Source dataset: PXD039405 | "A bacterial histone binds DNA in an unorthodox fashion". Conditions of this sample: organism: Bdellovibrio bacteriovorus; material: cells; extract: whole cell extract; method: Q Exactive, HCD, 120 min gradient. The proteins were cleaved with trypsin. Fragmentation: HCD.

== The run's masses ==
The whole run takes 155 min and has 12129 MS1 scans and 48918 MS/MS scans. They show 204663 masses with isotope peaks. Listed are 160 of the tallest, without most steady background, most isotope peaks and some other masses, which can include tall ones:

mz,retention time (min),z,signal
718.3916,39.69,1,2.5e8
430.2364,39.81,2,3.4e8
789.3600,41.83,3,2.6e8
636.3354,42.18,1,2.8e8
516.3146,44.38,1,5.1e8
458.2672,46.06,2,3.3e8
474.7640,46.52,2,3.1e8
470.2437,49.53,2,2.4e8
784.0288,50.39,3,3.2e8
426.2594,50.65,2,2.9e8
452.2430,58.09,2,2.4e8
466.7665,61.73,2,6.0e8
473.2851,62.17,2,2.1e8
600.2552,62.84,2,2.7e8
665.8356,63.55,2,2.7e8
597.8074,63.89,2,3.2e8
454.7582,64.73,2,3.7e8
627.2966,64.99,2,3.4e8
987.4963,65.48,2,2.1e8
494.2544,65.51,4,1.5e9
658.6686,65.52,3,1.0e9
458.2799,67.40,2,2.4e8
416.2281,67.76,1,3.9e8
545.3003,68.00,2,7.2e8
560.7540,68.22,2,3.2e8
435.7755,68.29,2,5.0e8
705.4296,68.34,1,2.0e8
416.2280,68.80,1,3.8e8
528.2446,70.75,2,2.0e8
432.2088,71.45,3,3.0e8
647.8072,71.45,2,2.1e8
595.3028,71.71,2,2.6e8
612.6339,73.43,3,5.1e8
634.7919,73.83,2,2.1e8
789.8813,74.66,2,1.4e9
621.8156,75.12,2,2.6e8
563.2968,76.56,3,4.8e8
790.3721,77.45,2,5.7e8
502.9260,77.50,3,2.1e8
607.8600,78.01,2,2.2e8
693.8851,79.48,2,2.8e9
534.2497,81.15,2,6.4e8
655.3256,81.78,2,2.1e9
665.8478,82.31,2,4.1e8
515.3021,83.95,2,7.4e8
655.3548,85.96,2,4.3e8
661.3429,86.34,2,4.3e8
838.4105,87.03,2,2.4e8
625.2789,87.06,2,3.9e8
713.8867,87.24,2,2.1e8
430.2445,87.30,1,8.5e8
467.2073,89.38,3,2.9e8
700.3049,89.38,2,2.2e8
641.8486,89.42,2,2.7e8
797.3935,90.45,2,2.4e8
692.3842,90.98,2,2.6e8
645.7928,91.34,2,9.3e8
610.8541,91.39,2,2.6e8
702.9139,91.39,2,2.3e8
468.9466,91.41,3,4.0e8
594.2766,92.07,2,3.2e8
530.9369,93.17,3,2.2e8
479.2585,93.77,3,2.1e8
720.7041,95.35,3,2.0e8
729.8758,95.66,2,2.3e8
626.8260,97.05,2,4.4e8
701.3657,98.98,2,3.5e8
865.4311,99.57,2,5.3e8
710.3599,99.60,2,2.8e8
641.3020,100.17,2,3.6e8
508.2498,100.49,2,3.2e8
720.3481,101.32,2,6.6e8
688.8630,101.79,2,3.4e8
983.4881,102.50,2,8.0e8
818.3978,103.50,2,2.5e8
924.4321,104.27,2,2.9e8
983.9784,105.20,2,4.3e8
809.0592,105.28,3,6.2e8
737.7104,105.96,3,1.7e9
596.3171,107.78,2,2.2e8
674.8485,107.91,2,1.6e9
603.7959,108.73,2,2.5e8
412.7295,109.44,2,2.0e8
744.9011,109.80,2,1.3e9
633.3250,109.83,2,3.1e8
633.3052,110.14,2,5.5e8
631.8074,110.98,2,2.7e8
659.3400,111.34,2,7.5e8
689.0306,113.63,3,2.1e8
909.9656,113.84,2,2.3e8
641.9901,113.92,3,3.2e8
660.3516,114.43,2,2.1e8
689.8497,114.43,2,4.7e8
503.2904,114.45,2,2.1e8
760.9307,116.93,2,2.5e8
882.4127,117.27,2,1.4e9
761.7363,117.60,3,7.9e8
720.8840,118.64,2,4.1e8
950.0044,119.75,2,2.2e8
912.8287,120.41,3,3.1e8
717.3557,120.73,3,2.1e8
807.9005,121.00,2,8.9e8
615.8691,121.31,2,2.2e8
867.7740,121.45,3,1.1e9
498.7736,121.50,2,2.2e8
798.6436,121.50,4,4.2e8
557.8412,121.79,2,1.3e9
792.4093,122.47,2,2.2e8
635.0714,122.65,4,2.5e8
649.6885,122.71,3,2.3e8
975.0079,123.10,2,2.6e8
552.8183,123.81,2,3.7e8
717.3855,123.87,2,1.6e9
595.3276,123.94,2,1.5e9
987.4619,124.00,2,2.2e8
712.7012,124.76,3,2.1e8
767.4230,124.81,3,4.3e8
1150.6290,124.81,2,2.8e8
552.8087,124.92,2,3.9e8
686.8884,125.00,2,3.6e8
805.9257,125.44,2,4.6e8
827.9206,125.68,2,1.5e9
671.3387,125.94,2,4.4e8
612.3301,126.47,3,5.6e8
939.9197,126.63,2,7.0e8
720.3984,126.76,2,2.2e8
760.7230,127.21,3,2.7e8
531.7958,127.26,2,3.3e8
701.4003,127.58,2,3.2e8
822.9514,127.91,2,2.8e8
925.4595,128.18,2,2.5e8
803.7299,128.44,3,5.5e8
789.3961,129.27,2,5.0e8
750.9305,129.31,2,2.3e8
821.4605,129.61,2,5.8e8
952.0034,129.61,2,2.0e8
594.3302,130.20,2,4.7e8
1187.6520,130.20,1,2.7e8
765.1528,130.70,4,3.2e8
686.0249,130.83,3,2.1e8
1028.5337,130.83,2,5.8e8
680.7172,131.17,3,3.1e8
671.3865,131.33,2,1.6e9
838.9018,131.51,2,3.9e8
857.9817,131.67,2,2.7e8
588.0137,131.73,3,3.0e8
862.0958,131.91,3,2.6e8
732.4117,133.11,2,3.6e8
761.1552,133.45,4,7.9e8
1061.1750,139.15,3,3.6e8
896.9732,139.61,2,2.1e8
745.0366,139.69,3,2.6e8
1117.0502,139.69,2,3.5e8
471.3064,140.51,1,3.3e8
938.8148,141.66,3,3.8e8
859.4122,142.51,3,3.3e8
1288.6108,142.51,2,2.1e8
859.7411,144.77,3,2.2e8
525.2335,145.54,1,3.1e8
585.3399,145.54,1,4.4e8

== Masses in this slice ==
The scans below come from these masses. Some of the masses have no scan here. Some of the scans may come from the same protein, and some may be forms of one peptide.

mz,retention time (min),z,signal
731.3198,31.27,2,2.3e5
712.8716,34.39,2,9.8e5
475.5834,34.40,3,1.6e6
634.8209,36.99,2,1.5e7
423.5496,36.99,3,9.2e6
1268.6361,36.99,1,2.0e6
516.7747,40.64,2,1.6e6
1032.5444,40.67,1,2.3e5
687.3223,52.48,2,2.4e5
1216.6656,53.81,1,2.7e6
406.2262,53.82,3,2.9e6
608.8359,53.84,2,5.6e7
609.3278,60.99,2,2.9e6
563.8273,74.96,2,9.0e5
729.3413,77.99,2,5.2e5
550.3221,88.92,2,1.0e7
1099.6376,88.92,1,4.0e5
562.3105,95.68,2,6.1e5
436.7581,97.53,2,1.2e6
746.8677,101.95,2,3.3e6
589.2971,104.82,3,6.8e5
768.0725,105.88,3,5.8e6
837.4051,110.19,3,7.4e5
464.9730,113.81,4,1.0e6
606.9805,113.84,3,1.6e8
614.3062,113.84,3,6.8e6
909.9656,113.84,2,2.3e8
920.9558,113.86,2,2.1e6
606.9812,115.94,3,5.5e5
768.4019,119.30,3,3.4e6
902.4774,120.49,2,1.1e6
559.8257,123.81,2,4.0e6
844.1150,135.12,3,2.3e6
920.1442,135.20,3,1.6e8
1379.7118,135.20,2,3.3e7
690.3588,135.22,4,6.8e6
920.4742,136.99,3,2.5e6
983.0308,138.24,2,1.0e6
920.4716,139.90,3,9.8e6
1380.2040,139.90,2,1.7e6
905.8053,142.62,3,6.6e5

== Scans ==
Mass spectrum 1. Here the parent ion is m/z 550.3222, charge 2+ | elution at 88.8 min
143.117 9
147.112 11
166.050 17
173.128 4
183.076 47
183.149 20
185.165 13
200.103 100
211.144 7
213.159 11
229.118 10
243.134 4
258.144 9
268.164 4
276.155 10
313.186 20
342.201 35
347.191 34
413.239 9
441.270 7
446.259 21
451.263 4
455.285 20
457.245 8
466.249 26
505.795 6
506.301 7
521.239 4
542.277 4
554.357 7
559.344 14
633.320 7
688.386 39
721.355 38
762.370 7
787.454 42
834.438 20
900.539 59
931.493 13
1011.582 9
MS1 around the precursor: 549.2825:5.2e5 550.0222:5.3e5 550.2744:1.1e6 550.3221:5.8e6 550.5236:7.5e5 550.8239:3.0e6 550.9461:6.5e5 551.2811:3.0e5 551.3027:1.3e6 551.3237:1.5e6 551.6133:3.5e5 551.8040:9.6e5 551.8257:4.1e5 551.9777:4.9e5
Fragment matches: y1 (147.112), y2 (276.155), y3 (347.191), y4 (446.259), y5 (559.344), y6 (688.386), y7 (787.454), y8 (900.539), b2 (200.103), b3 (313.186), y2-H2O (258.144), y9-H2O 2+ (505.795), b2-NH3 (183.076), internal LV-CO (185.165), internal LV (213.159), internal VE (229.118), internal EL (243.134), internal LVE (342.201), internal ELVA (413.239), internal VELV (441.270), internal LVEL (455.285), y9-H2O 2+ M+1 (506.301)
Candidate: AQLVELVAEK (confident, 99%)
From: DNA-binding protein HU-alpha (HU-2) (hua, Q6MLB0)

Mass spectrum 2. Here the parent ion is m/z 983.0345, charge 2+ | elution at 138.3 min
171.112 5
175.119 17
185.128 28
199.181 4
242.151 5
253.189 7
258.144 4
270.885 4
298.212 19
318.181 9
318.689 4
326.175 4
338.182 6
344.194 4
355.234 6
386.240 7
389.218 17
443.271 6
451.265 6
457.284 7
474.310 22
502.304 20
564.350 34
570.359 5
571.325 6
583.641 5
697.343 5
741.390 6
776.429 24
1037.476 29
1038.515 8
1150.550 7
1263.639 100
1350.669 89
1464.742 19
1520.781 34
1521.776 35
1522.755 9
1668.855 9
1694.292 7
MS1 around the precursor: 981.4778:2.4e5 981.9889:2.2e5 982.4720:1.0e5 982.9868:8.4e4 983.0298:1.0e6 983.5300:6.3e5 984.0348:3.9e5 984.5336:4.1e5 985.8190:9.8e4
Fragment matches: y1 (175.119), y2 (338.182), y3 (451.265), y4 (564.350), y6 (776.429), y10 (1263.639), y11 (1350.669), y13 (1520.781), b2 (185.128), b3 (298.212), b5 (502.304), a5 (474.310), internal GI (171.112), internal GIS (258.144), internal LFG (318.181), internal ALFG (389.218), y13 M+1 (1521.776)
Candidate: LALFGISPEFNPDLLYR (fairly confident, 90%)
From: Uncharacterized protein (Bd3026, Q6MIW9)

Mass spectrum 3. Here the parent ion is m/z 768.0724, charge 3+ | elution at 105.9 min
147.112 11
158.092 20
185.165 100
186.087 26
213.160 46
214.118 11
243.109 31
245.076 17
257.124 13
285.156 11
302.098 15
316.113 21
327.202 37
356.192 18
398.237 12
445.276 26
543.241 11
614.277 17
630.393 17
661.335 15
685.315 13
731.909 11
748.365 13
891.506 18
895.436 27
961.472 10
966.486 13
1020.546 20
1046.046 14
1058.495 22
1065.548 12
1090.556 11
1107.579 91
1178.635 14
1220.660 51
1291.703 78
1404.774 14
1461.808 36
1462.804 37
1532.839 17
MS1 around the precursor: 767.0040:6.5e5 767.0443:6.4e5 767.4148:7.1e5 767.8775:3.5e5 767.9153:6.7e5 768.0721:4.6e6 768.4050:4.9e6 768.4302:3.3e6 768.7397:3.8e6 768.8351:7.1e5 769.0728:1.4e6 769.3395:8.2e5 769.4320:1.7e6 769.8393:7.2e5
Fragment matches: y1 (147.112), y4 (445.276), y5 (630.393), y7 (891.506), y8 (1020.546), y9 (1107.579), y10 (1220.660), y11 (1291.703), y12 (1404.774), y13 (1461.808), y14 (1532.839), b2 (213.160), b3 (327.202), b4 (398.237), y9-NH3 (1090.556), a2 (185.165), internal NA-CO (158.092), internal NA (186.087), internal VN (214.118), internal NAA (257.124), internal VNA (285.156), internal ADD (302.098), internal VNAA (356.192), y13 M+1 (1462.804)
Candidate: IVNAADDAAGLAISENFK[Carbamidomethyl]GQLK (leaning, 75%)
From: Flagellin (fliC1, Q5W1M9), if the peptide is right

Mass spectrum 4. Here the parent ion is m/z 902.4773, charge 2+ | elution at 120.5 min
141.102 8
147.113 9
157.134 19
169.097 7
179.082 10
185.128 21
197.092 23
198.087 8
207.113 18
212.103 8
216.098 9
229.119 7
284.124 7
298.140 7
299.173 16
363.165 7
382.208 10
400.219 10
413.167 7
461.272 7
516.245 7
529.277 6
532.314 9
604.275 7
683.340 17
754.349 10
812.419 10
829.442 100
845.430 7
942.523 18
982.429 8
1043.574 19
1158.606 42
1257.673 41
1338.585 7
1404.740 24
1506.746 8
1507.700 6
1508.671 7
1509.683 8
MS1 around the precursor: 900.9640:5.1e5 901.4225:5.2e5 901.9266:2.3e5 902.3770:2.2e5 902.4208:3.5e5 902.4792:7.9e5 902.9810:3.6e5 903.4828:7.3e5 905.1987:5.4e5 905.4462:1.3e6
Fragment matches: y1 (147.113), y4 (461.272), y5 (532.314), y8 (829.442), y9 (942.523), y10 (1043.574), y11 (1158.606), y12 (1257.673), y13 (1404.740), b2 (185.128), b3 (299.173), b4 (400.219), y8-NH3 (812.419), b4-H2O (382.208), b5-H2O (529.277), a2 (157.134), internal PA-CO (141.102), internal PA (169.097), internal NT-H2O (198.087), internal NT (216.098), internal PAE (298.140), internal NTF (363.165)
Candidate: AINTFVDTLPAEASNLK (confident, 99%)
From: Uncharacterized protein (Bd3026, Q6MIW9)

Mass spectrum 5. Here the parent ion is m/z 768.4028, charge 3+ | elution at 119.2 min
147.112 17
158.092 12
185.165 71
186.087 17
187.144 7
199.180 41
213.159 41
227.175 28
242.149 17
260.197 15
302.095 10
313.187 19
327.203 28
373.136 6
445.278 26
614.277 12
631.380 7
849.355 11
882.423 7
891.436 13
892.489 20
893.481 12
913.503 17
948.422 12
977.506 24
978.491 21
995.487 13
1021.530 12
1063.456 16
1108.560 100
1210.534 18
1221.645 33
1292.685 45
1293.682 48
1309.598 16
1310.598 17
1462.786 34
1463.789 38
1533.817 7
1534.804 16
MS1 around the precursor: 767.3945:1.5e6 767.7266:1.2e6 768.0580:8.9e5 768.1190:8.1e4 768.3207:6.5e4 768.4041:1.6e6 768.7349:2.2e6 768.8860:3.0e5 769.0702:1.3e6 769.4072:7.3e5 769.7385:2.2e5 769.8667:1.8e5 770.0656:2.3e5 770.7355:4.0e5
Fragment matches: y1 (147.112), y2 (260.197), y4 (445.278), y5 (631.380), y7 (892.489), y8 (1021.530), y9 (1108.560), y10 (1221.645), y11 (1292.685), y13 (1462.786), y14 (1533.817), b2 (213.159), b3 (327.203), a2 (185.165), internal NA-CO (158.092), internal NA (186.087), internal QL (242.149), internal ADD (302.095), internal AAGL (313.187), internal AADD (373.136), y11 M+1 (1293.682), y13 M+1 (1463.789)
Candidate: IVNAADDAAGLAISENFK[Carboxymethyl]GQLK (leaning, 75%)
From: Flagellin (fliC1, Q5W1M9), if the peptide is right

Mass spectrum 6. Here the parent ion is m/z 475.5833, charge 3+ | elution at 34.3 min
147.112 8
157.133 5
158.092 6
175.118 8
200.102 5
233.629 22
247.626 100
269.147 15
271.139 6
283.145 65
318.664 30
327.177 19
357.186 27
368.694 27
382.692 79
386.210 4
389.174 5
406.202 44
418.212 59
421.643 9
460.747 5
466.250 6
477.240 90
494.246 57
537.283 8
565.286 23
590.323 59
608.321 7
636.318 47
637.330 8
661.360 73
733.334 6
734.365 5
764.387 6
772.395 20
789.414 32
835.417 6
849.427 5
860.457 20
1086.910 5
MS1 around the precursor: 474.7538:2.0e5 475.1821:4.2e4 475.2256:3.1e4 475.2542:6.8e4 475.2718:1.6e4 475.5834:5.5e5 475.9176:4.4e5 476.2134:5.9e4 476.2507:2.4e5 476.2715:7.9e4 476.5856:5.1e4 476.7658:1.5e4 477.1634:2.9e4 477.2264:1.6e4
Fragment matches: y1 (175.118), y4 (406.202), y5 (477.240), y6 (590.323), y7 (661.360), y8 (789.414), y9 (860.457), y10 2+ (466.250), b3 (357.186), b4 (494.246), b4 2+ (247.626), b5 (565.286), b5 2+ (283.145), b6 (636.318), b6 2+ (318.664), b7 (764.387), b7 2+ (382.692), b8 (835.417), b8 2+ (418.212), y1-NH3 (158.092), y4-NH3 (389.174), y8-NH3 (772.395), y8-H2O 2+ (386.210), a6 (608.321), internal AQ (200.102), internal AAQ (271.139)
Candidate: RAEHAAQALASGSR (confident, 99%)
From: Flagellin (fliC1, Q5W1M9)

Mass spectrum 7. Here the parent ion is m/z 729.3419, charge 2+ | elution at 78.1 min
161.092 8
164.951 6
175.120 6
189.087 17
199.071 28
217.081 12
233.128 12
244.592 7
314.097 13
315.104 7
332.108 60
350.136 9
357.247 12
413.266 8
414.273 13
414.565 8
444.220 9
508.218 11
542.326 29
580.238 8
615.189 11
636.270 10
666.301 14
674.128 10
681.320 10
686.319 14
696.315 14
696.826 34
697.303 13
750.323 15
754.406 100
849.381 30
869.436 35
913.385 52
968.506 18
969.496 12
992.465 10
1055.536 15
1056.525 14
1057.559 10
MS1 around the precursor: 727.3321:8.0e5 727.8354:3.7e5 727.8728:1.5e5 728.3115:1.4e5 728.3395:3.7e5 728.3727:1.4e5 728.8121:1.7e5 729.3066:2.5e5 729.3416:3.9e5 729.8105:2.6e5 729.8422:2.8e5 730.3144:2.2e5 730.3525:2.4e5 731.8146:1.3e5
Fragment matches: y3 (357.247), y4 (414.273), y6 (542.326), y8 (754.406), y9 (869.436), y10 (968.506), y11 (1055.536), b2 (217.081), b3 (332.108), b2-H2O (199.071), b3-H2O (314.097), a2 (189.087)
Candidate: DTDASVDPDGAGPLK (confident, 99%)
From: Uncharacterized protein (Bd3026, Q6MIW9)

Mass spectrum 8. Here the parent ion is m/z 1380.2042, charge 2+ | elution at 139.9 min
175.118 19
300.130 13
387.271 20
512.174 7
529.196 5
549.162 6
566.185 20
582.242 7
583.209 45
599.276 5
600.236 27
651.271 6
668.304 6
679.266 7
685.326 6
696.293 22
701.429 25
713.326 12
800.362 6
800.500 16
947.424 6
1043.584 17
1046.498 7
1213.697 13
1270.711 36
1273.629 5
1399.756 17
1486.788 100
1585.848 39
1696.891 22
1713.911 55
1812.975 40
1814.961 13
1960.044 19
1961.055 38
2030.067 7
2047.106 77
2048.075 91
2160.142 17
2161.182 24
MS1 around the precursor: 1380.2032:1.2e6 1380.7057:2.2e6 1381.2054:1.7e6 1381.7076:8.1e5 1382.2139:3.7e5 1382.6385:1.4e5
Fragment matches: y1 (175.118), y3 (387.271), y6 (701.429), y7 (800.500), y9 (1043.584), y11 (1213.697), y12 (1270.711), y13 (1399.756), y14 (1486.788), y15 (1585.848), y16 (1713.911), y17 (1812.975), y18 (1960.044), y19 (2047.106), y20 (2160.142), b3 (300.130), b5 (529.196), b6 (600.236), b7 (713.326), b8 (800.362), b9 (947.424), b10 (1046.498), b12 (1273.629), y16-NH3 (1696.891), y19-NH3 (2030.067), b5-NH3 (512.174), b6-NH3 (583.209), b7-NH3 (696.293), a7 (685.326), y18 M+1 (1961.055)
Candidate: NNAN[Deamidated]NAISFVQVSEGGLNEVSNILVR (tentative, 55%); or NNANN[Deamidated]AISFVQVSEGGLNEVSNILVR (doubtful, 35%); or NN[Deamidated]ANNAISFVQVSEGGLNEVSNILVR (doubtful, 5%)
From: Flagellin (fliC1, Q5W1M9)

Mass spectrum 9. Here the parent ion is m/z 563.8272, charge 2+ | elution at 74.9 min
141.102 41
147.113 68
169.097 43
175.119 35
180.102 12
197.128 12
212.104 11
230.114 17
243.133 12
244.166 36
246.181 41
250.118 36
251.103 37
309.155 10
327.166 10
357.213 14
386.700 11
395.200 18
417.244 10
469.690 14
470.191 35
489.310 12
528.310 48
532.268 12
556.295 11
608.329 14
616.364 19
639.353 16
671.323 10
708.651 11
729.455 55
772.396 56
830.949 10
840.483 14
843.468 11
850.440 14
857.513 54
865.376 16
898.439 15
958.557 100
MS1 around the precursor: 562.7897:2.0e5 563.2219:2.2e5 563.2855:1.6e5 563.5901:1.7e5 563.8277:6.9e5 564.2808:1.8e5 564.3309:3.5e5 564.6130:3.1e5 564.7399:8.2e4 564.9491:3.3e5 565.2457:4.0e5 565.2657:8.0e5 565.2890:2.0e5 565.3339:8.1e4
Fragment matches: y1 (147.113), y2 (246.181), y5 (616.364), y6 (729.455), y7 (857.513), y8 (958.557), y9 2+ (528.310), b2 (169.097), b6 (639.353), y3-H2O (357.213), y7-NH3 (840.483), a2 (141.102), internal TQ-H2O (212.104), internal TQ (230.114), internal IE (243.133), internal PTQ-H2O (309.155), internal PTQ (327.166)
Candidate: APTQLQIEVK (confident, 99%)
From: Putative phosphodiesterase (glpQ, Q6MN75)

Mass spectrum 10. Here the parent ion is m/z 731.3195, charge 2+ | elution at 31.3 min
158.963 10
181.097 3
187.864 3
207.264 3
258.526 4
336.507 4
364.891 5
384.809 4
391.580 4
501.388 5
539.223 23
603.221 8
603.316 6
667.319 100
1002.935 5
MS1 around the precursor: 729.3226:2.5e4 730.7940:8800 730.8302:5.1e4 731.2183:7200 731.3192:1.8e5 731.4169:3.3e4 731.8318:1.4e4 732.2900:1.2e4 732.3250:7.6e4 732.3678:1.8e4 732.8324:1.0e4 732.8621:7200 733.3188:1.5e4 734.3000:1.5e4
Fragment matches: nothing assigned
Candidate: no confident match

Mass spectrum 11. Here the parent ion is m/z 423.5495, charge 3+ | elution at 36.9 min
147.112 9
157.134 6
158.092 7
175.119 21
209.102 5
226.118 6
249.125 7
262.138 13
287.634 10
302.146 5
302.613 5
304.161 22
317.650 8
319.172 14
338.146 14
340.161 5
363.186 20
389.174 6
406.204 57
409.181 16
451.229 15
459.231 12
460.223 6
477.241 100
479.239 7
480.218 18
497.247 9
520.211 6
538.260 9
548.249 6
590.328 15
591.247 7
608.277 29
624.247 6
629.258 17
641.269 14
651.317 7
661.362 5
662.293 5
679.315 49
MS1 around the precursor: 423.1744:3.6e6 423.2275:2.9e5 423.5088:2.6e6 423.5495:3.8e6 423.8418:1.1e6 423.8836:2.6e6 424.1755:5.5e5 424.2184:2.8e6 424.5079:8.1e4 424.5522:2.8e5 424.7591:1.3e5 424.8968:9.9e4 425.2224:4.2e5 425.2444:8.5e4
Compared with scan 6, this peptide measures about 156.10 Da lighter. The peaks in common include that scan's y1, y4, y5, y6 and y7. Moved by the same mass: scan 6's b4 to 338.146 (b3 here), b5 to 409.181 (b4 here), b6 to 480.218 (b5 here), b7 to 608.277 (b6 here), b8 to 679.315 (b7 here).
Fragment matches: y1 (175.119), y3 (319.172), y4 (406.204), y5 (477.241), y6 (590.328), y7 (661.362), b3 (338.146), b4 (409.181), b5 (480.218), b6 (608.277), b7 (679.315), b7 2+ (340.161), y1-NH3 (158.092), y3-NH3 (302.146), y4-NH3 (389.174), y5-H2O (459.231), b6-NH3 (591.247), b7-NH3 (662.293), a7 (651.317), internal HA (209.102)
Candidate: AEHAAQALASGSR (confident, 99%)
From: Flagellin (fliC1, Q5W1M9)

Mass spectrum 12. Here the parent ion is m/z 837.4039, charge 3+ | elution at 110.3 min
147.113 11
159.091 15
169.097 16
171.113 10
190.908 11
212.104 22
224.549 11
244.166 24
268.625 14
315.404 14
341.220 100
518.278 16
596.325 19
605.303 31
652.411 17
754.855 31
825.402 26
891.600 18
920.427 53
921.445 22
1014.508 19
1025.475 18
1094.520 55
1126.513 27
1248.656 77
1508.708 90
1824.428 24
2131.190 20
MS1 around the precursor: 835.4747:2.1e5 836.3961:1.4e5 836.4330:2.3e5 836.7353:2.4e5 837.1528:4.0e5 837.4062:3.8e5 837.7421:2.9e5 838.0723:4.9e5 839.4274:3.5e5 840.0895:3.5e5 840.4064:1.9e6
Fragment matches: y5 (596.325), y8 (825.402), y10 (1025.475), y11 (1126.513), y15 (1508.708), y15 2+ (754.855), y18 2+ (920.427), b2 (171.113), Imm-W (159.091)
Candidate: GIISWNPAYPADVTAEGGDGHQVR (fairly confident, 90%)
From: Uncharacterized protein (Bd3026, Q6MIW9)

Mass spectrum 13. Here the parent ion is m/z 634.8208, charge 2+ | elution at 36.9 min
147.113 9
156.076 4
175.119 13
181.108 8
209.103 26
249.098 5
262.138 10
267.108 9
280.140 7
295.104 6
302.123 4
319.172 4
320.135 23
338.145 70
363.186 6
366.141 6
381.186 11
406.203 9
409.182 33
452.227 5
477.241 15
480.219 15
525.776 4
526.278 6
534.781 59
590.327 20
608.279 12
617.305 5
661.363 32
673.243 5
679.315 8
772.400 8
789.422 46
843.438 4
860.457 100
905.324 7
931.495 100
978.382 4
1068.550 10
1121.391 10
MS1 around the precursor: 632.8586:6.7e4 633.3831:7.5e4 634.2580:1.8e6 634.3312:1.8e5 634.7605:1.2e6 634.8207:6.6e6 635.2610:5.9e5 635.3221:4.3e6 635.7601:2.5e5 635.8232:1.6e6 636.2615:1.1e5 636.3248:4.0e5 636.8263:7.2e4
The same neutral mass as scan 11, in a different charge state and at about the same time. The peaks in common include that scan's b6, b7, y1, y3, y4, y5, y6 and y7.
Fragment matches: y1 (175.119), y3 (319.172), y4 (406.203), y5 (477.241), y6 (590.327), y7 (661.363), y8 (789.422), y9 (860.457), y10 (931.495), y11 (1068.550), y11 2+ (534.781), b3 (338.145), b4 (409.182), b5 (480.219), b6 (608.279), b7 (679.315), y8-NH3 (772.400), y9-NH3 (843.438), y11-H2O 2+ (525.776), b3-H2O (320.135), a4 (381.186), a5 (452.227), internal HA-CO (181.108), internal HA (209.103), internal EH-H2O (249.098), internal EH (267.108), internal HAA (280.140)
Candidate: AEHAAQALASGSR (confident, 99%)
From: Flagellin (fliC1, Q5W1M9)

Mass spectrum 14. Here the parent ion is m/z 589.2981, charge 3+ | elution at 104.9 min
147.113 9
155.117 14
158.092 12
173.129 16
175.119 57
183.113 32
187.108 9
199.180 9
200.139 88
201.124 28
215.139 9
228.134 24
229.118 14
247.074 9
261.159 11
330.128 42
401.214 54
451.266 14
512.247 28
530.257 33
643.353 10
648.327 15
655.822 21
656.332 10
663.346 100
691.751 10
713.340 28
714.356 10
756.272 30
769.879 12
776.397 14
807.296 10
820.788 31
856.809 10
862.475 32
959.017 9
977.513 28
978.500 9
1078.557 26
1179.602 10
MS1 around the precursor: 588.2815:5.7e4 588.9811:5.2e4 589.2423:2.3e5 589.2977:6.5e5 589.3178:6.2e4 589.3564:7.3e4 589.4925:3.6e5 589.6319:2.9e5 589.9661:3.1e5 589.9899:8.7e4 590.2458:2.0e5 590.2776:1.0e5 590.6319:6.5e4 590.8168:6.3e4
Fragment matches: y1 (175.119), y3 (451.266), y5 (663.346), y7 (862.475), y8 (977.513), y9 (1078.557), y10 (1179.602), y11 2+ (655.822), y12 2+ (713.340), y13 2+ (769.879), b2 (228.134), y1-NH3 (158.092), a2 (200.139), internal LD-CO (201.124), internal LD (229.118), internal DM (247.074)
Candidate: NLLDMTTDAKPDYIR (confident, 99%)
From: Uncharacterized protein (Bd3026, Q6MIW9)

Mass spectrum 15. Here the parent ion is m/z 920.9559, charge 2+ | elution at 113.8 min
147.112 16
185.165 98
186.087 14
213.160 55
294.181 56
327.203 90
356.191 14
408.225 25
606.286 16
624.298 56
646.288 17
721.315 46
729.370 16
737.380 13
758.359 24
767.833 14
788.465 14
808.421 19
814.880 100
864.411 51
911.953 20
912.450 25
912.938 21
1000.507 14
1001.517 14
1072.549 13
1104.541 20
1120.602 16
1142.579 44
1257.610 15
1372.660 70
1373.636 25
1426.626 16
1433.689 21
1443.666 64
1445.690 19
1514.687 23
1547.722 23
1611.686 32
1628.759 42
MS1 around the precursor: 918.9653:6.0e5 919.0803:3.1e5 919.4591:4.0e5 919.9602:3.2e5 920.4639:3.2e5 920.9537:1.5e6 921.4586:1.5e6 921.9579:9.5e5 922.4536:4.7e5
Fragment matches: y1 (147.112), y2 (294.181), y3 (408.225), y5 (624.298), y6 (737.380), y7 (808.421), y11 (1120.602), y12 (1257.610), y14 (1443.666), y16 (1628.759), y16 2+ (814.880), y17 2+ (864.411), b2 (213.160), b3 (327.203), b7 (721.315), b12 (1104.541), b15 (1433.689), b16 (1547.722), y5-H2O (606.286), y14-NH3 (1426.626), a2 (185.165), prec-H2O 2+ (911.953), prec-NH3 2+ (912.450), internal NA (186.087), internal VNAA (356.191)
Candidate: IVNAADDAAGLAISENFK and a sodium ion in place of a proton (+21.982 Da), position not fixed by the fragments (fairly confident, 90%)
From: Flagellin (fliC1, Q5W1M9)

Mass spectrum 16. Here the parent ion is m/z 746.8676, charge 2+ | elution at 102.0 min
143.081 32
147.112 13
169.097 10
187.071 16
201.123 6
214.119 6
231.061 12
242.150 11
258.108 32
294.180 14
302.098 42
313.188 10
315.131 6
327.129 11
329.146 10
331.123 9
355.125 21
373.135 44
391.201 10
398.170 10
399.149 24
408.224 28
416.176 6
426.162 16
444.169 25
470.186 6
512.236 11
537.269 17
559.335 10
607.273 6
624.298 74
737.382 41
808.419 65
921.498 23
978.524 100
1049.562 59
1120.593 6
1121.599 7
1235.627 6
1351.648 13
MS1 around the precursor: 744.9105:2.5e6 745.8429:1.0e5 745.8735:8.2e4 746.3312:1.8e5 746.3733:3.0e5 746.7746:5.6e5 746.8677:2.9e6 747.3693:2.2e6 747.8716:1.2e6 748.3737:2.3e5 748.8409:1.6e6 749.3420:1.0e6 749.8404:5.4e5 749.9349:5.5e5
Compared with scan 15, the neutral mass is about 348.18 Da lighter. Shared peaks include that scan's y1, y2, y3, y5, y6, y7 and y11. Shifted by that mass: scan 15's b7 to 373.135 (b4 here).
Fragment matches: y1 (147.112), y2 (294.180), y3 (408.224), y4 (537.269), y5 (624.298), y6 (737.382), y7 (808.419), y8 (921.498), y9 (978.524), y10 (1049.562), y11 (1120.593), y12 (1235.627), b2 (143.081), b3 (258.108), b4 (373.135), b5 (444.169), y3-NH3 (391.201), y5-NH3 (607.273), b4-H2O (355.125), b5-H2O (426.162), a5 (416.176), internal AD (187.071), internal IS (201.123), internal DD (231.061), internal AGL (242.150), internal ADD (302.098), internal AAGL (313.188), internal DAAG (315.131), internal SEN (331.123), y11 M+1 (1121.599)
Candidate: AADDAAGLAISENFK (confident, 99%)
From: Flagellin (fliC1, Q5W1M9)

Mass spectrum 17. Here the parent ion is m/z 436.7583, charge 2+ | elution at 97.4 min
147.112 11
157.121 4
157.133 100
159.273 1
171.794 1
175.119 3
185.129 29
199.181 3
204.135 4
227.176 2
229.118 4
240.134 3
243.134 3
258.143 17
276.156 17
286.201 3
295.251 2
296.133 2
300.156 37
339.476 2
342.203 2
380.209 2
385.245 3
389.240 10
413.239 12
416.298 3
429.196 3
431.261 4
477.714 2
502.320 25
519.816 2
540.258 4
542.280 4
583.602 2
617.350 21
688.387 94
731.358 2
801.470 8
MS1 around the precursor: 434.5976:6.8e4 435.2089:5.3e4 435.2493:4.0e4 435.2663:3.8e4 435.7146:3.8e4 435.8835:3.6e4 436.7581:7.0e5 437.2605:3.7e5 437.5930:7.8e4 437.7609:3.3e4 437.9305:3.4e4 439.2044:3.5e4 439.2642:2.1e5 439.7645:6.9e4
Fragment matches: y1 (147.112), y2 (276.156), y3 (389.240), y4 (502.320), y5 (617.350), y6 (688.387), y7 (801.470), b2 (185.129), y2-H2O (258.143), a2 (157.133), internal LL-CO (199.181), internal LL (227.176), internal DL (229.118), internal LE (243.134), internal LAD (300.156), internal DLL (342.203), internal LADL (413.239)
Candidate: ALADLLEK (confident, 99%)
From: Putative phosphodiesterase (glpQ, Q6MN75)

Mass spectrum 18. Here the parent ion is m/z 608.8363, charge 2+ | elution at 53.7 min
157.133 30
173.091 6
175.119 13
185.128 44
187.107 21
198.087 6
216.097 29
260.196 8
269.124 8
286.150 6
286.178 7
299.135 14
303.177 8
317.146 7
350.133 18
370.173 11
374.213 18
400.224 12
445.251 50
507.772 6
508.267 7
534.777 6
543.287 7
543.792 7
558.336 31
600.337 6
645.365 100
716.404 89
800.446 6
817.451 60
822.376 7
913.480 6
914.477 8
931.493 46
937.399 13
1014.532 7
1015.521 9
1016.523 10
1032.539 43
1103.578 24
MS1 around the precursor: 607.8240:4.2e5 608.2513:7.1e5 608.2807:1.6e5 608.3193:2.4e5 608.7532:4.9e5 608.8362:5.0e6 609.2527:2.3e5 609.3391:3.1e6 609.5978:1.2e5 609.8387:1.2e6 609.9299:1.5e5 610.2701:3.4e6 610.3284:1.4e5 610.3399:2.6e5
Fragment matches: y1 (175.119), y2 (303.177), y3 (374.213), y4 (445.251), y5 (558.336), y6 (645.365), y7 (716.404), y8 (817.451), y9 (931.493), y10 (1032.539), y11 (1103.578), b2 (185.128), b3 (286.178), y2-NH3 (286.150), y9-H2O (913.480), y10-H2O (1014.532), y10-NH3 (1015.521), y10-H2O 2+ (507.772), y11-H2O 2+ (543.287), a2 (157.133), internal AT (173.091), internal TN-H2O (198.087), internal TN (216.097), internal TNT-H2O (299.135), internal TNT (317.146), y11-H2O 2+ M+1 (543.792), y10-NH3 M+1 (1016.523)
Candidate: IATNTASIAAQR (confident, 99%)
From: Flagellin (fliC1, Q5W1M9)

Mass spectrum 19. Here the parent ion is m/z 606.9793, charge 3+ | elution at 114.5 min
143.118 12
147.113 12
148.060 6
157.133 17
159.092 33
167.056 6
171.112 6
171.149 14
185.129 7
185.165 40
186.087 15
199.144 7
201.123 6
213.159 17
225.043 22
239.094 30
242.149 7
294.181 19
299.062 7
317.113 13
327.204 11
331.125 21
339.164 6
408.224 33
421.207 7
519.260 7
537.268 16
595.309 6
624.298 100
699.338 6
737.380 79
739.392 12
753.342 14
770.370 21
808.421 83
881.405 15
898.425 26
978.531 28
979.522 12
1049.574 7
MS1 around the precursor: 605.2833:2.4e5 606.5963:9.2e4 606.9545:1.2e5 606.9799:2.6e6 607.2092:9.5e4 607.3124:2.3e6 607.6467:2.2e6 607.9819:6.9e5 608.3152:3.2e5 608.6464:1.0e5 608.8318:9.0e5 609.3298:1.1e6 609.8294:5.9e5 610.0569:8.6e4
Against scan 15, the neutral mass is about 21.98 Da lighter. Shared peaks include scan 15's b2, b3, y1, y2, y3, y5, y6 and y7. Moved by the same mass: that scan's b7 to 699.338.
Fragment matches: y1 (147.113), y2 (294.181), y3 (408.224), y4 (537.268), y5 (624.298), y6 (737.380), y7 (808.421), y9 (978.531), y10 (1049.574), b2 (213.159), b3 (327.204), b7 (699.338), b8 (770.370), b10 (898.425), y4-H2O (519.260), b8-NH3 (753.342), b10-NH3 (881.405), a2 (185.165), internal GL-CO (143.118), internal LA-CO (157.133), internal GL (171.112), internal LA (185.129), internal NA (186.087), internal IS (201.123), internal AGL (242.149), internal SEN (331.125)
Candidate: IVNAADDAAGLAISENFK (confident, 99%)
From: Flagellin (fliC1, Q5W1M9)

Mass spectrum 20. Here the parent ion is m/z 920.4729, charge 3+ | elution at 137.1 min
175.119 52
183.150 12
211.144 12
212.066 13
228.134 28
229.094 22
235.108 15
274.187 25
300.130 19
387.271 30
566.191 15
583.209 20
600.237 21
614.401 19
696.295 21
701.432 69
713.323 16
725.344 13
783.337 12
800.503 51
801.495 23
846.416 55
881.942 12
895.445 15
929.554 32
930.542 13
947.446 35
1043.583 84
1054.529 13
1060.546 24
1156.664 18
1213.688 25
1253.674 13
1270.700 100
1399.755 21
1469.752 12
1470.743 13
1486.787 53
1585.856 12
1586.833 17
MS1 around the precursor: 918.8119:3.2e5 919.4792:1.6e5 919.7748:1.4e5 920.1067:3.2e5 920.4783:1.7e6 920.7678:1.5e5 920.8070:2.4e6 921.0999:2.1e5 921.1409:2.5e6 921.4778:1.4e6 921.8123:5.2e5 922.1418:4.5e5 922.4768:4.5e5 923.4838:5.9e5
Fragment matches: y1 (175.119), y2 (274.187), y3 (387.271), y5 (614.401), y6 (701.432), y7 (800.503), y9 (1043.583), y10 (1156.664), y11 (1213.688), y12 (1270.700), y13 (1399.755), y14 (1486.787), y15 (1585.856), b2 (229.094), b3 (300.130), b6 (600.237), b7 (713.323), y12-NH3 (1253.674), y14-NH3 (1469.752), b2-NH3 (212.066), b6-NH3 (583.209), b7-NH3 (696.295), b8-NH3 (783.337), internal VQ (228.134), internal SF (235.108), y14-NH3 M+1 (1470.743)
Candidate: NNAN[Deamidated]NAISFVQVSEGGLNEVSNILVR (tentative, 60%); or NNANN[Deamidated]AISFVQVSEGGLNEVSNILVR (doubtful, 35%)
From: Flagellin (fliC1, Q5W1M9)

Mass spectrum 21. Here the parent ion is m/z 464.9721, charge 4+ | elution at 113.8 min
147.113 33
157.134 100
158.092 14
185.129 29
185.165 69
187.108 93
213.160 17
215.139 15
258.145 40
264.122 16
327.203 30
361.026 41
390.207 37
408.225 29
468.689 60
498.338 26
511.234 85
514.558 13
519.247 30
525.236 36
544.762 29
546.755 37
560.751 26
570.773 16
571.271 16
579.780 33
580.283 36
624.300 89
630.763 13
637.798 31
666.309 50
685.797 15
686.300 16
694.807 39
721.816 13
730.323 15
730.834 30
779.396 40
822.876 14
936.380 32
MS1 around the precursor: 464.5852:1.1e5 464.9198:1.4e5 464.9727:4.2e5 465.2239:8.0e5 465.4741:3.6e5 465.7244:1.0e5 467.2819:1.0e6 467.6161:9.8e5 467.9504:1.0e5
Fragment matches: y1 (147.113), y3 (408.225), y5 (624.300), y13 2+ (694.807), y14 2+ (730.323), b2 (213.160), b3 (327.203), b10 (936.380), y13-H2O 2+ (685.797), y13-NH3 2+ (686.300), y14-NH3 2+ (721.816), a2 (185.165)
Candidate: IVNAADDAAGLAISENFK, carrying a calcium ion in place of two protons (+37.947 Da) at an undetermined site (tentative, 40%)
From: Flagellin (fliC1, Q5W1M9), if the peptide is right

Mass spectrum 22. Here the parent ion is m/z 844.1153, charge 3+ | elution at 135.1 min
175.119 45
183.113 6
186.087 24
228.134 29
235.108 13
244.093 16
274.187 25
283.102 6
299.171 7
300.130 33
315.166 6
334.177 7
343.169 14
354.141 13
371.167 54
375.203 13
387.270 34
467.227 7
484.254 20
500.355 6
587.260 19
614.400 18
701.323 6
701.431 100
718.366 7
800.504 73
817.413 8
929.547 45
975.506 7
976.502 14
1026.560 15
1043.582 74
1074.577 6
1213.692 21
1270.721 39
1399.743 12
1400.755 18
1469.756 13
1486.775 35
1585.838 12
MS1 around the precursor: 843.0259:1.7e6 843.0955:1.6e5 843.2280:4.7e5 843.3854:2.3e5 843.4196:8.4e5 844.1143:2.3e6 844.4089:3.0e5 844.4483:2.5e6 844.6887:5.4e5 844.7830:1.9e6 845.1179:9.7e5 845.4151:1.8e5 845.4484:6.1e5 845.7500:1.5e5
Fragment matches: y1 (175.119), y2 (274.187), y3 (387.270), y4 (500.355), y5 (614.400), y6 (701.431), y7 (800.504), y8 (929.547), y9 (1043.582), y11 (1213.692), y12 (1270.721), y13 (1399.743), y14 (1486.775), y15 (1585.838), b2 (186.087), b3 (300.130), b4 (371.167), b5 (484.254), b8 (817.413), y9-NH3 (1026.560), b3-NH3 (283.102), b4-NH3 (354.141), b5-NH3 (467.227), b7-NH3 (701.323), b15-H2O (1469.756), a4 (343.169), internal VQ (228.134), internal SF (235.108), internal NE (244.093), internal NAI (299.171), internal QVS (315.166), internal SFV (334.177), internal FVQ (375.203), y13 M+1 (1400.755)
Candidate: ANNAISFVQVSEGGLNEVSNILVR (confident, 99%)
From: Flagellin (fliC1, Q5W1M9)

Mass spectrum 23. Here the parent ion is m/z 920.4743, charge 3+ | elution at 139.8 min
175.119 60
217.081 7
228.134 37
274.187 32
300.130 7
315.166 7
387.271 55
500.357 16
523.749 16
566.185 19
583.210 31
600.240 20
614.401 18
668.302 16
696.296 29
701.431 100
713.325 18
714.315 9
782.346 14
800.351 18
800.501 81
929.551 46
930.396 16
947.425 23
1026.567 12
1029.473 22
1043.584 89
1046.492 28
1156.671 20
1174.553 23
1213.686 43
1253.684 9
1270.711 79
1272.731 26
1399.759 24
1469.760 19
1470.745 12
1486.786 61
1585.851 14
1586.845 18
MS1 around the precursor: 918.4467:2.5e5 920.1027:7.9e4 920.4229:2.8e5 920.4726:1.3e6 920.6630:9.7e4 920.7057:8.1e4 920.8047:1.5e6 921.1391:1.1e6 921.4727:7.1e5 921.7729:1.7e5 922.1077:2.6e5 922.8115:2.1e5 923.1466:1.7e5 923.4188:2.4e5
Compared with scan 22, this peptide measures about 229.08 Da heavier. The peaks in common include scan 22's y7, y8, y9, y11, y12, y13, y14 and y15. Moved by the same mass: scan 22's b4 to 600.240 (b6 here), b5 to 713.325 (b7 here), b8 to 1046.492 (b10 here).
Fragment matches: y1 (175.119), y2 (274.187), y3 (387.271), y4 (500.357), y5 (614.401), y6 (701.431), y7 (800.501), y8 (929.551), y9 (1043.584), y10 (1156.671), y11 (1213.686), y12 (1270.711), y13 (1399.759), y14 (1486.786), y15 (1585.851), b3 (300.130), b6 (600.240), b7 (713.325), b8 (800.351), b9 (947.425), b10 (1046.492), b11 (1174.553), y9-NH3 (1026.567), y12-NH3 (1253.684), y14-NH3 (1469.760), b6-NH3 (583.210), b7-NH3 (696.296), b8-H2O (782.346), b9-NH3 (930.396), b10-NH3 (1029.473), internal SE (217.081), internal VQ (228.134), internal QVS (315.166), y15 M+1 (1586.845)
Candidate: NNAN[Deamidated]NAISFVQVSEGGLNEVSNILVR (tentative, 55%); or NNANN[Deamidated]AISFVQVSEGGLNEVSNILVR (doubtful, 35%); or NN[Deamidated]ANNAISFVQVSEGGLNEVSNILVR (doubtful, 5%)
From: Flagellin (fliC1, Q5W1M9)

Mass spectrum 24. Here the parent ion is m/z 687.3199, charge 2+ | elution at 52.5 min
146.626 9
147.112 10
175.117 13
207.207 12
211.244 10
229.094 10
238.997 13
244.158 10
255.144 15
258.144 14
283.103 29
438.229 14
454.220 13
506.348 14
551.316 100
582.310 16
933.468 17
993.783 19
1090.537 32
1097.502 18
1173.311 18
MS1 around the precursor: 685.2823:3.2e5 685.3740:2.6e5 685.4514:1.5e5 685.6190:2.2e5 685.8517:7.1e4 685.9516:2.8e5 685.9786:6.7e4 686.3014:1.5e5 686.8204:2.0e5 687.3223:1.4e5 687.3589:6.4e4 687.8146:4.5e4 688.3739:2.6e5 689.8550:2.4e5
Fragment matches: nothing assigned
Candidate: unidentified

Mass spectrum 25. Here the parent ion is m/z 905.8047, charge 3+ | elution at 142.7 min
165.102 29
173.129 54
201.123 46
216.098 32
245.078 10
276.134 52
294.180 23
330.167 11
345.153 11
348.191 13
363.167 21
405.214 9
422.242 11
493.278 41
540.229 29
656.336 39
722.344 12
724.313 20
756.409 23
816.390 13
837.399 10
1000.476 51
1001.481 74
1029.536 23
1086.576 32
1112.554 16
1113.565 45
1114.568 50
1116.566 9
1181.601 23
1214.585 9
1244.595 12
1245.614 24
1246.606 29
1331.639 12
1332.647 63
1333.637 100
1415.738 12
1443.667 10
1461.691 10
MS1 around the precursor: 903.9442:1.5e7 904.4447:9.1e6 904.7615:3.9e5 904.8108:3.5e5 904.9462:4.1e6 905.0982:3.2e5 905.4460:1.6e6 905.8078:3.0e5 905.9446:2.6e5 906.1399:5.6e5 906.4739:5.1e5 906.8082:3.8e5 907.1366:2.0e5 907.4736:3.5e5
Fragment matches: y13 (1415.738), y19 2+ (1029.536), b2 (216.098), b21 2+ (1113.565), y11-NH3 (1214.585)
Candidate: SQSELILDATLEAIQEALKDGDEVK (tentative, 50%)
From: DNA-binding protein HU-alpha (HU-2) (hua, Q6MLB0), if the peptide is right

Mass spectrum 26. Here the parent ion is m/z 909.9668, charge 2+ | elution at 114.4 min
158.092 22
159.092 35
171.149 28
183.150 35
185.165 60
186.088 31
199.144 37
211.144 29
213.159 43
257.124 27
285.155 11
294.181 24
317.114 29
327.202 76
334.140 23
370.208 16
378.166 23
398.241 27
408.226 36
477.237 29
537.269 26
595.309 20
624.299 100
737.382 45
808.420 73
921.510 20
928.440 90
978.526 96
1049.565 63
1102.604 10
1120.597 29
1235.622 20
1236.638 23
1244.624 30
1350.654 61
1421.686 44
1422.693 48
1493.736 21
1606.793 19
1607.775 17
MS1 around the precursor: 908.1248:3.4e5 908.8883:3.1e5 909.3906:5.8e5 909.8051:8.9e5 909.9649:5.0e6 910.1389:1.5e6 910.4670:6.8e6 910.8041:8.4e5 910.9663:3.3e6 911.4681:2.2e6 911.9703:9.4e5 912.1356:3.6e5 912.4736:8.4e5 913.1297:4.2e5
The same neutral mass as scan 19, in a different charge state and at about the same time. Shared peaks include scan 19's y2, y3, y4, y5, y6, y7, y9 and y10.
Fragment matches: y2 (294.181), y3 (408.226), y4 (537.269), y5 (624.299), y6 (737.382), y7 (808.420), y8 (921.510), y9 (978.526), y10 (1049.565), y11 (1120.597), y12 (1235.622), y13 (1350.654), y14 (1421.686), y16 (1606.793), b2 (213.159), b3 (327.202), b4 (398.241), y11-H2O (1102.604), a2 (185.165), internal NA-CO (158.092), internal NA (186.088), internal NAA (257.124), internal VNA (285.155), y14 M+1 (1422.693)
Candidate: IVNAADDAAGLAISENFK (confident, 99%)
From: Flagellin (fliC1, Q5W1M9)

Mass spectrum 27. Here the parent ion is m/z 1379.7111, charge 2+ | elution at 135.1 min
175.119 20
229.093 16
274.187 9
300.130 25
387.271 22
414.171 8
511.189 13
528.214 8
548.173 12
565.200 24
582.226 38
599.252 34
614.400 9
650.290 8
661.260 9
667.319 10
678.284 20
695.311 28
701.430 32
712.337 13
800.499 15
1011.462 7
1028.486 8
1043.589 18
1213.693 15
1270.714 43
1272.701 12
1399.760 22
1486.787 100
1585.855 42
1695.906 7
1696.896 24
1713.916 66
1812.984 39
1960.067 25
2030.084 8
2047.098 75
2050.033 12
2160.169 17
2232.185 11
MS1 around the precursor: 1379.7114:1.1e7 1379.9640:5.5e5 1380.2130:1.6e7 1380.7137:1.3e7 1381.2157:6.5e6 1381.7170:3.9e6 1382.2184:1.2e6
Relative to scan 22, this peptide measures about 228.08 Da heavier. The peaks in common include that scan's y6, y7, y9, y11, y12, y13, y14 and y15. Moved by the same mass: that scan's b2 to 414.171 (b4 here), b3 to 528.214 (b5 here), b4 to 599.252 (b6 here), b5 to 712.337 (b7 here).
Fragment matches: y1 (175.119), y2 (274.187), y3 (387.271), y5 (614.400), y6 (701.430), y7 (800.499), y9 (1043.589), y11 (1213.693), y12 (1270.714), y13 (1399.760), y14 (1486.787), y15 (1585.855), y16 (1713.916), y17 (1812.984), y18 (1960.067), y19 (2047.098), y20 (2160.169), b2 (229.093), b3 (300.130), b4 (414.171), b5 (528.214), b6 (599.252), b7 (712.337), y16-H2O (1695.906), y16-NH3 (1696.896), b5-NH3 (511.189), b6-NH3 (582.226), b7-NH3 (695.311), b10-NH3 (1028.486)
Candidate: NNANNAISFVQVSEGGLNEVSNILVR (confident, 99%)
From: Flagellin (fliC1, Q5W1M9)

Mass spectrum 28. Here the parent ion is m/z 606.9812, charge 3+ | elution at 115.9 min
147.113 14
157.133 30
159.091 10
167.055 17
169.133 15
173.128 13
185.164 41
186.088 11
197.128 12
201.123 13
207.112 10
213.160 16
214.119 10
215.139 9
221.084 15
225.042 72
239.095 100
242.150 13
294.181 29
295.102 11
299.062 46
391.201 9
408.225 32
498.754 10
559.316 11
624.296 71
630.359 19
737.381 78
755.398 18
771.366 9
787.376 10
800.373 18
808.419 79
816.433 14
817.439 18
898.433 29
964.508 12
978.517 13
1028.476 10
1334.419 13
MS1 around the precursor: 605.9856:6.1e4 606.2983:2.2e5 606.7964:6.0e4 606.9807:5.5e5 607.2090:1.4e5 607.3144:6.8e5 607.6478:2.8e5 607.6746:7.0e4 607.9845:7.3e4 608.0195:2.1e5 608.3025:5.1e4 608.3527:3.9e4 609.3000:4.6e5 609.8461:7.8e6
Same neutral mass as scan 26, in a different charge state, but 2 min later. Recurring here: that scan's b2, y2, y3, y5, y6, y7 and y9.
Fragment matches: y1 (147.113), y2 (294.181), y3 (408.225), y5 (624.296), y6 (737.381), y7 (808.419), y9 (978.517), b2 (213.160), b10 (898.433), y3-NH3 (391.201), a2 (185.164), internal IS-CO (173.128), internal NA (186.088), internal IS (201.123), internal VN (214.119), internal AGL (242.150)
Candidate: IVNAADDAAGLAISENFK (confident, 99%)
From: Flagellin (fliC1, Q5W1M9)

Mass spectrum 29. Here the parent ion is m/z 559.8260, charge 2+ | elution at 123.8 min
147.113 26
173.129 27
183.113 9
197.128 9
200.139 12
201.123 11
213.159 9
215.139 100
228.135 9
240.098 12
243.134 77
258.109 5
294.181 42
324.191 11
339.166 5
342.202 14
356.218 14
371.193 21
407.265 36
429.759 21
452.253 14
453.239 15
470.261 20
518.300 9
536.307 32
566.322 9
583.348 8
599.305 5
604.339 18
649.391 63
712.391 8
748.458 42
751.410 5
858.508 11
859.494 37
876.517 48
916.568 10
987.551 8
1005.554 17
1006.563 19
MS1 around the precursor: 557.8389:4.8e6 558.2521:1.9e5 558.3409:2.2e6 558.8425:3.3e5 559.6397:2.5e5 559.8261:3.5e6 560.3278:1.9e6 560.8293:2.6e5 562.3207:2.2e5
Fragment matches: y1 (147.113), y2 (294.181), y3 (407.265), y4 (536.307), y5 (649.391), y6 (748.458), y7 (876.517), y8 (1005.554), b2 (243.134), b3 (371.193), b4 (470.261), b5 (583.348), b6 (712.391), y4-H2O (518.300), y7-H2O (858.508), y7-NH3 (859.494), y7-H2O 2+ (429.759), y8-H2O (987.551), b4-H2O (452.253), b4-NH3 (453.239), b5-NH3 (566.322), a2 (215.139), internal QV-CO (200.139), internal VL (213.159), internal QV (228.135), internal EQ-H2O (240.098), internal EQ (258.109), internal VLE-H2O (324.191), internal VLE (342.202), internal LEL (356.218), y8 M+1 (1006.563)
Candidate: LEQVLELFK (confident, 98%)
From: Putative phosphodiesterase (glpQ, Q6MN75)

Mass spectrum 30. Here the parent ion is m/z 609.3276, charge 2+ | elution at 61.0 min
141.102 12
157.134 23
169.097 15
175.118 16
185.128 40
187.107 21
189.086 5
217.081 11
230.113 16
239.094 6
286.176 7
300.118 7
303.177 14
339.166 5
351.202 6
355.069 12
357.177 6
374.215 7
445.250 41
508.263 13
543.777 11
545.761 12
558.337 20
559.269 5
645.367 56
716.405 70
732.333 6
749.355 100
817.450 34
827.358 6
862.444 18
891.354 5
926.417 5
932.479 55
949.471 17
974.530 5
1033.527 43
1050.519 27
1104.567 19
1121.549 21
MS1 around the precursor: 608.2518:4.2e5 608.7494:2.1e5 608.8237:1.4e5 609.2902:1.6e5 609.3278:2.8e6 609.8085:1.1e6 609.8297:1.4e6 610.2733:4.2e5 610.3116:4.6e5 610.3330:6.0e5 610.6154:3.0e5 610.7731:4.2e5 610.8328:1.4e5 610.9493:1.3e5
Compared with scan 18, this peptide measures about 0.98 Da heavier. Recurring here: scan 18's y1, y2, y3, y4, y5, y6, y7 and y8. Moved by the same mass: scan 18's y9 to 932.479, y10 to 1033.527, y11 to 1104.567.
Fragment matches: y1 (175.118), y2 (303.177), y3 (374.215), y4 (445.250), y5 (558.337), y6 (645.367), y7 (716.405), y8 (817.450), y9 (932.479), y10 (1033.527), y11 (1104.567), b2 (185.128), b3 (286.176), y10-H2O 2+ (508.263), y11-H2O 2+ (543.777), a2 (157.134), internal TN[Deamidated]-CO (189.086), internal TN[Deamidated] (217.081)
Candidate: IATN[Deamidated]TASIAAQR (confident, 99%)
From: Flagellin (fliC1, Q5W1M9)

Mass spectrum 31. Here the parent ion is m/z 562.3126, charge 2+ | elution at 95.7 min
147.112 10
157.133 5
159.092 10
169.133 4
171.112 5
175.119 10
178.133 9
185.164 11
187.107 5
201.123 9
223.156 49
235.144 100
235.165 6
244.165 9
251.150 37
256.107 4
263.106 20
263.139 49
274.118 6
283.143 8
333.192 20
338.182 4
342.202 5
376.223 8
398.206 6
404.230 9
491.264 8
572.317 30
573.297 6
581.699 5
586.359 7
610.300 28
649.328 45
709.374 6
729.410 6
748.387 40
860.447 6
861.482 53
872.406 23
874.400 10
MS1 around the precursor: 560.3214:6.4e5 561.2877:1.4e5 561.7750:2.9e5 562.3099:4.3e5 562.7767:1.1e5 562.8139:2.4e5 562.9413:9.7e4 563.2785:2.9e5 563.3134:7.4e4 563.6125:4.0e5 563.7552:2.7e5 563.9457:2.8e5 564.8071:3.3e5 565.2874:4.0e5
Fragment matches: y1 (147.112), y2 (333.192), y3 (404.230), y4 (491.264), y6 (649.328), y8 (861.482), b2 (263.139), b3 (376.223), a2 (235.144), Imm-W (159.092)
Candidate: YVLVGTSAWK (confident, 99%)
From: Putative LysR-family transcriptional regulator (Bd3712, Q6MH47)

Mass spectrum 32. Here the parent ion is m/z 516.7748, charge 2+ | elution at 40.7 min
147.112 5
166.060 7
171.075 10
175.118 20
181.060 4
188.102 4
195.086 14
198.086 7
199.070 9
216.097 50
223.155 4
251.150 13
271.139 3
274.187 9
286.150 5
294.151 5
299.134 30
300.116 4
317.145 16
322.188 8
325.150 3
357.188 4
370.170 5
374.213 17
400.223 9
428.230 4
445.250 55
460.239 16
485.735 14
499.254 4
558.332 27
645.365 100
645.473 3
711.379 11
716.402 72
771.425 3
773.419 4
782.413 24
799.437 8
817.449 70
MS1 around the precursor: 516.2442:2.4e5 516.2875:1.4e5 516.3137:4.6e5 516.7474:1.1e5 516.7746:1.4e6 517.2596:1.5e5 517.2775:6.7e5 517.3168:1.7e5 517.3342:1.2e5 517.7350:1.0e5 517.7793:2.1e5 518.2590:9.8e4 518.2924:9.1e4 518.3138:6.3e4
Relative to scan 18, this peptide measures about 184.12 Da lighter. Shared peaks include scan 18's y1, y3, y4, y5, y6, y7 and y8.
Fragment matches: y1 (175.118), y3 (374.213), y4 (445.250), y5 (558.332), y6 (645.365), y7 (716.402), y8 (817.449), b2 (216.097), b3 (317.145), y2-NH3 (286.150), y3-NH3 (357.188), y8-H2O (799.437), y8-H2O 2+ (400.223), b2-H2O (198.086), b2-NH3 (199.070), b3-H2O (299.134), b3-NH3 (300.116), b4-H2O (370.170), a2 (188.102), internal AAQ (271.139)
Candidate: TNTASIAAQR (confident, 99%)
From: Flagellin (fliC1, Q5W1M9)

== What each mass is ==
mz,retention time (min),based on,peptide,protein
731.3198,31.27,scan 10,unknown,-
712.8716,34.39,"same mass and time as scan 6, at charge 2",RAEHAAQALASGSR,fliC1
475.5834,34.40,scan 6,RAEHAAQALASGSR,fliC1
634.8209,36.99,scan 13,AEHAAQALASGSR,fliC1
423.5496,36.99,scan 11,AEHAAQALASGSR,fliC1
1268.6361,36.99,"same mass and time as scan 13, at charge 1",AEHAAQALASGSR,fliC1
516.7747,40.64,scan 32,TNTASIAAQR,fliC1
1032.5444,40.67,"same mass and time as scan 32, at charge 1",TNTASIAAQR,fliC1
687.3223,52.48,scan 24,unknown,-
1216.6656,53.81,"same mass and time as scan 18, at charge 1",IATNTASIAAQR,fliC1
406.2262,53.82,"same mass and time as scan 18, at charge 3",IATNTASIAAQR,fliC1
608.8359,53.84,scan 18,IATNTASIAAQR,fliC1
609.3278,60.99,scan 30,IATN[Deamidated]TASIAAQR,fliC1
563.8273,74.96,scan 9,APTQLQIEVK,glpQ
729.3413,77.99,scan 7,DTDASVDPDGAGPLK,Uncharacterized protein (Q6MIW9)
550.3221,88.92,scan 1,AQLVELVAEK,hua
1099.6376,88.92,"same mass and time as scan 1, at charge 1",AQLVELVAEK,hua
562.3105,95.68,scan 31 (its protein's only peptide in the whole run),YVLVGTSAWK,Putative LysR-family transcriptional regulator (Q6MH47) (rests on one peptide)
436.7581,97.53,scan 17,ALADLLEK,glpQ
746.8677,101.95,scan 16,AADDAAGLAISENFK,fliC1
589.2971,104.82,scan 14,NLLDMTTDAKPDYIR,Uncharacterized protein (Q6MIW9)
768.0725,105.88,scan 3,IVNAADDAAGLAISENFK[Carbamidomethyl]GQLK (uncertain),"fliC1, if the peptide is right"
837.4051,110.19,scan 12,GIISWNPAYPADVTAEGGDGHQVR,Uncharacterized protein (Q6MIW9)
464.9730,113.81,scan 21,IVNAADDAAGLAISENFK with a calcium ion in place of two protons (+37.947 Da) (unlocalised) (only a guess),"fliC1, if the peptide is right"
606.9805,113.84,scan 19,IVNAADDAAGLAISENFK,fliC1
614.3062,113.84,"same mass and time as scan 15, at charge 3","IVNAADDAAGLAISENFK and a sodium ion in place of a proton (+21.982 Da), position not fixed by the fragments",fliC1
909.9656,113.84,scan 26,IVNAADDAAGLAISENFK,fliC1
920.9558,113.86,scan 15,IVNAADDAAGLAISENFK with a sodium ion in place of a proton (+21.982 Da) (unlocalised),fliC1
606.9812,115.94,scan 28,IVNAADDAAGLAISENFK,fliC1
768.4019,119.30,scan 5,IVNAADDAAGLAISENFK[Carboxymethyl]GQLK (uncertain),"fliC1, if the peptide is right"
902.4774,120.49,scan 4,AINTFVDTLPAEASNLK,Uncharacterized protein (Q6MIW9)
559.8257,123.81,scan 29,LEQVLELFK,glpQ
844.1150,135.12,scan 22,ANNAISFVQVSEGGLNEVSNILVR,fliC1
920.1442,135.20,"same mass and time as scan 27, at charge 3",NNANNAISFVQVSEGGLNEVSNILVR,fliC1
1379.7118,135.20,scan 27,NNANNAISFVQVSEGGLNEVSNILVR,fliC1
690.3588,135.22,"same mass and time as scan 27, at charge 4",NNANNAISFVQVSEGGLNEVSNILVR,fliC1
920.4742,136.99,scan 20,NNAN[Deamidated]NAISFVQVSEGGLNEVSNILVR (site uncertain),fliC1
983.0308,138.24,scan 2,LALFGISPEFNPDLLYR,Uncharacterized protein (Q6MIW9)
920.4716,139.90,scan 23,NNAN[Deamidated]NAISFVQVSEGGLNEVSNILVR (site uncertain),fliC1
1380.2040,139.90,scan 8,NNAN[Deamidated]NAISFVQVSEGGLNEVSNILVR (site uncertain),fliC1
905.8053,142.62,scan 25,SQSELILDATLEAIQEALKDGDEVK (uncertain),"hua, if the peptide is right"

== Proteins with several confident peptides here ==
- Scans 2, 4, 7, 12 and 14: 5 peptides of Uncharacterized protein (Bd3026, Q6MIW9). These scans cover residues 67-81, 161-177, 865-881, 1511-1534 and 1624-1638 of its 2058 residues.
- Scans 6, 8, 11, 13, 15, 16, 18, 19, 20, 22, 23, 26, 27, 28, 30 and 32: 8 peptides of Flagellin (fliC1, Q5W1M9). These scans cover residues 5-16, 24-55 and 66-91 of its 274 residues. Scans 3, 5 and 21 may belong here too.
- Scans 9, 17 and 29: 3 peptides of Putative phosphodiesterase (glpQ, Q6MN75). These scans cover residues 82-90, 92-101 and 108-115 of its 222 residues.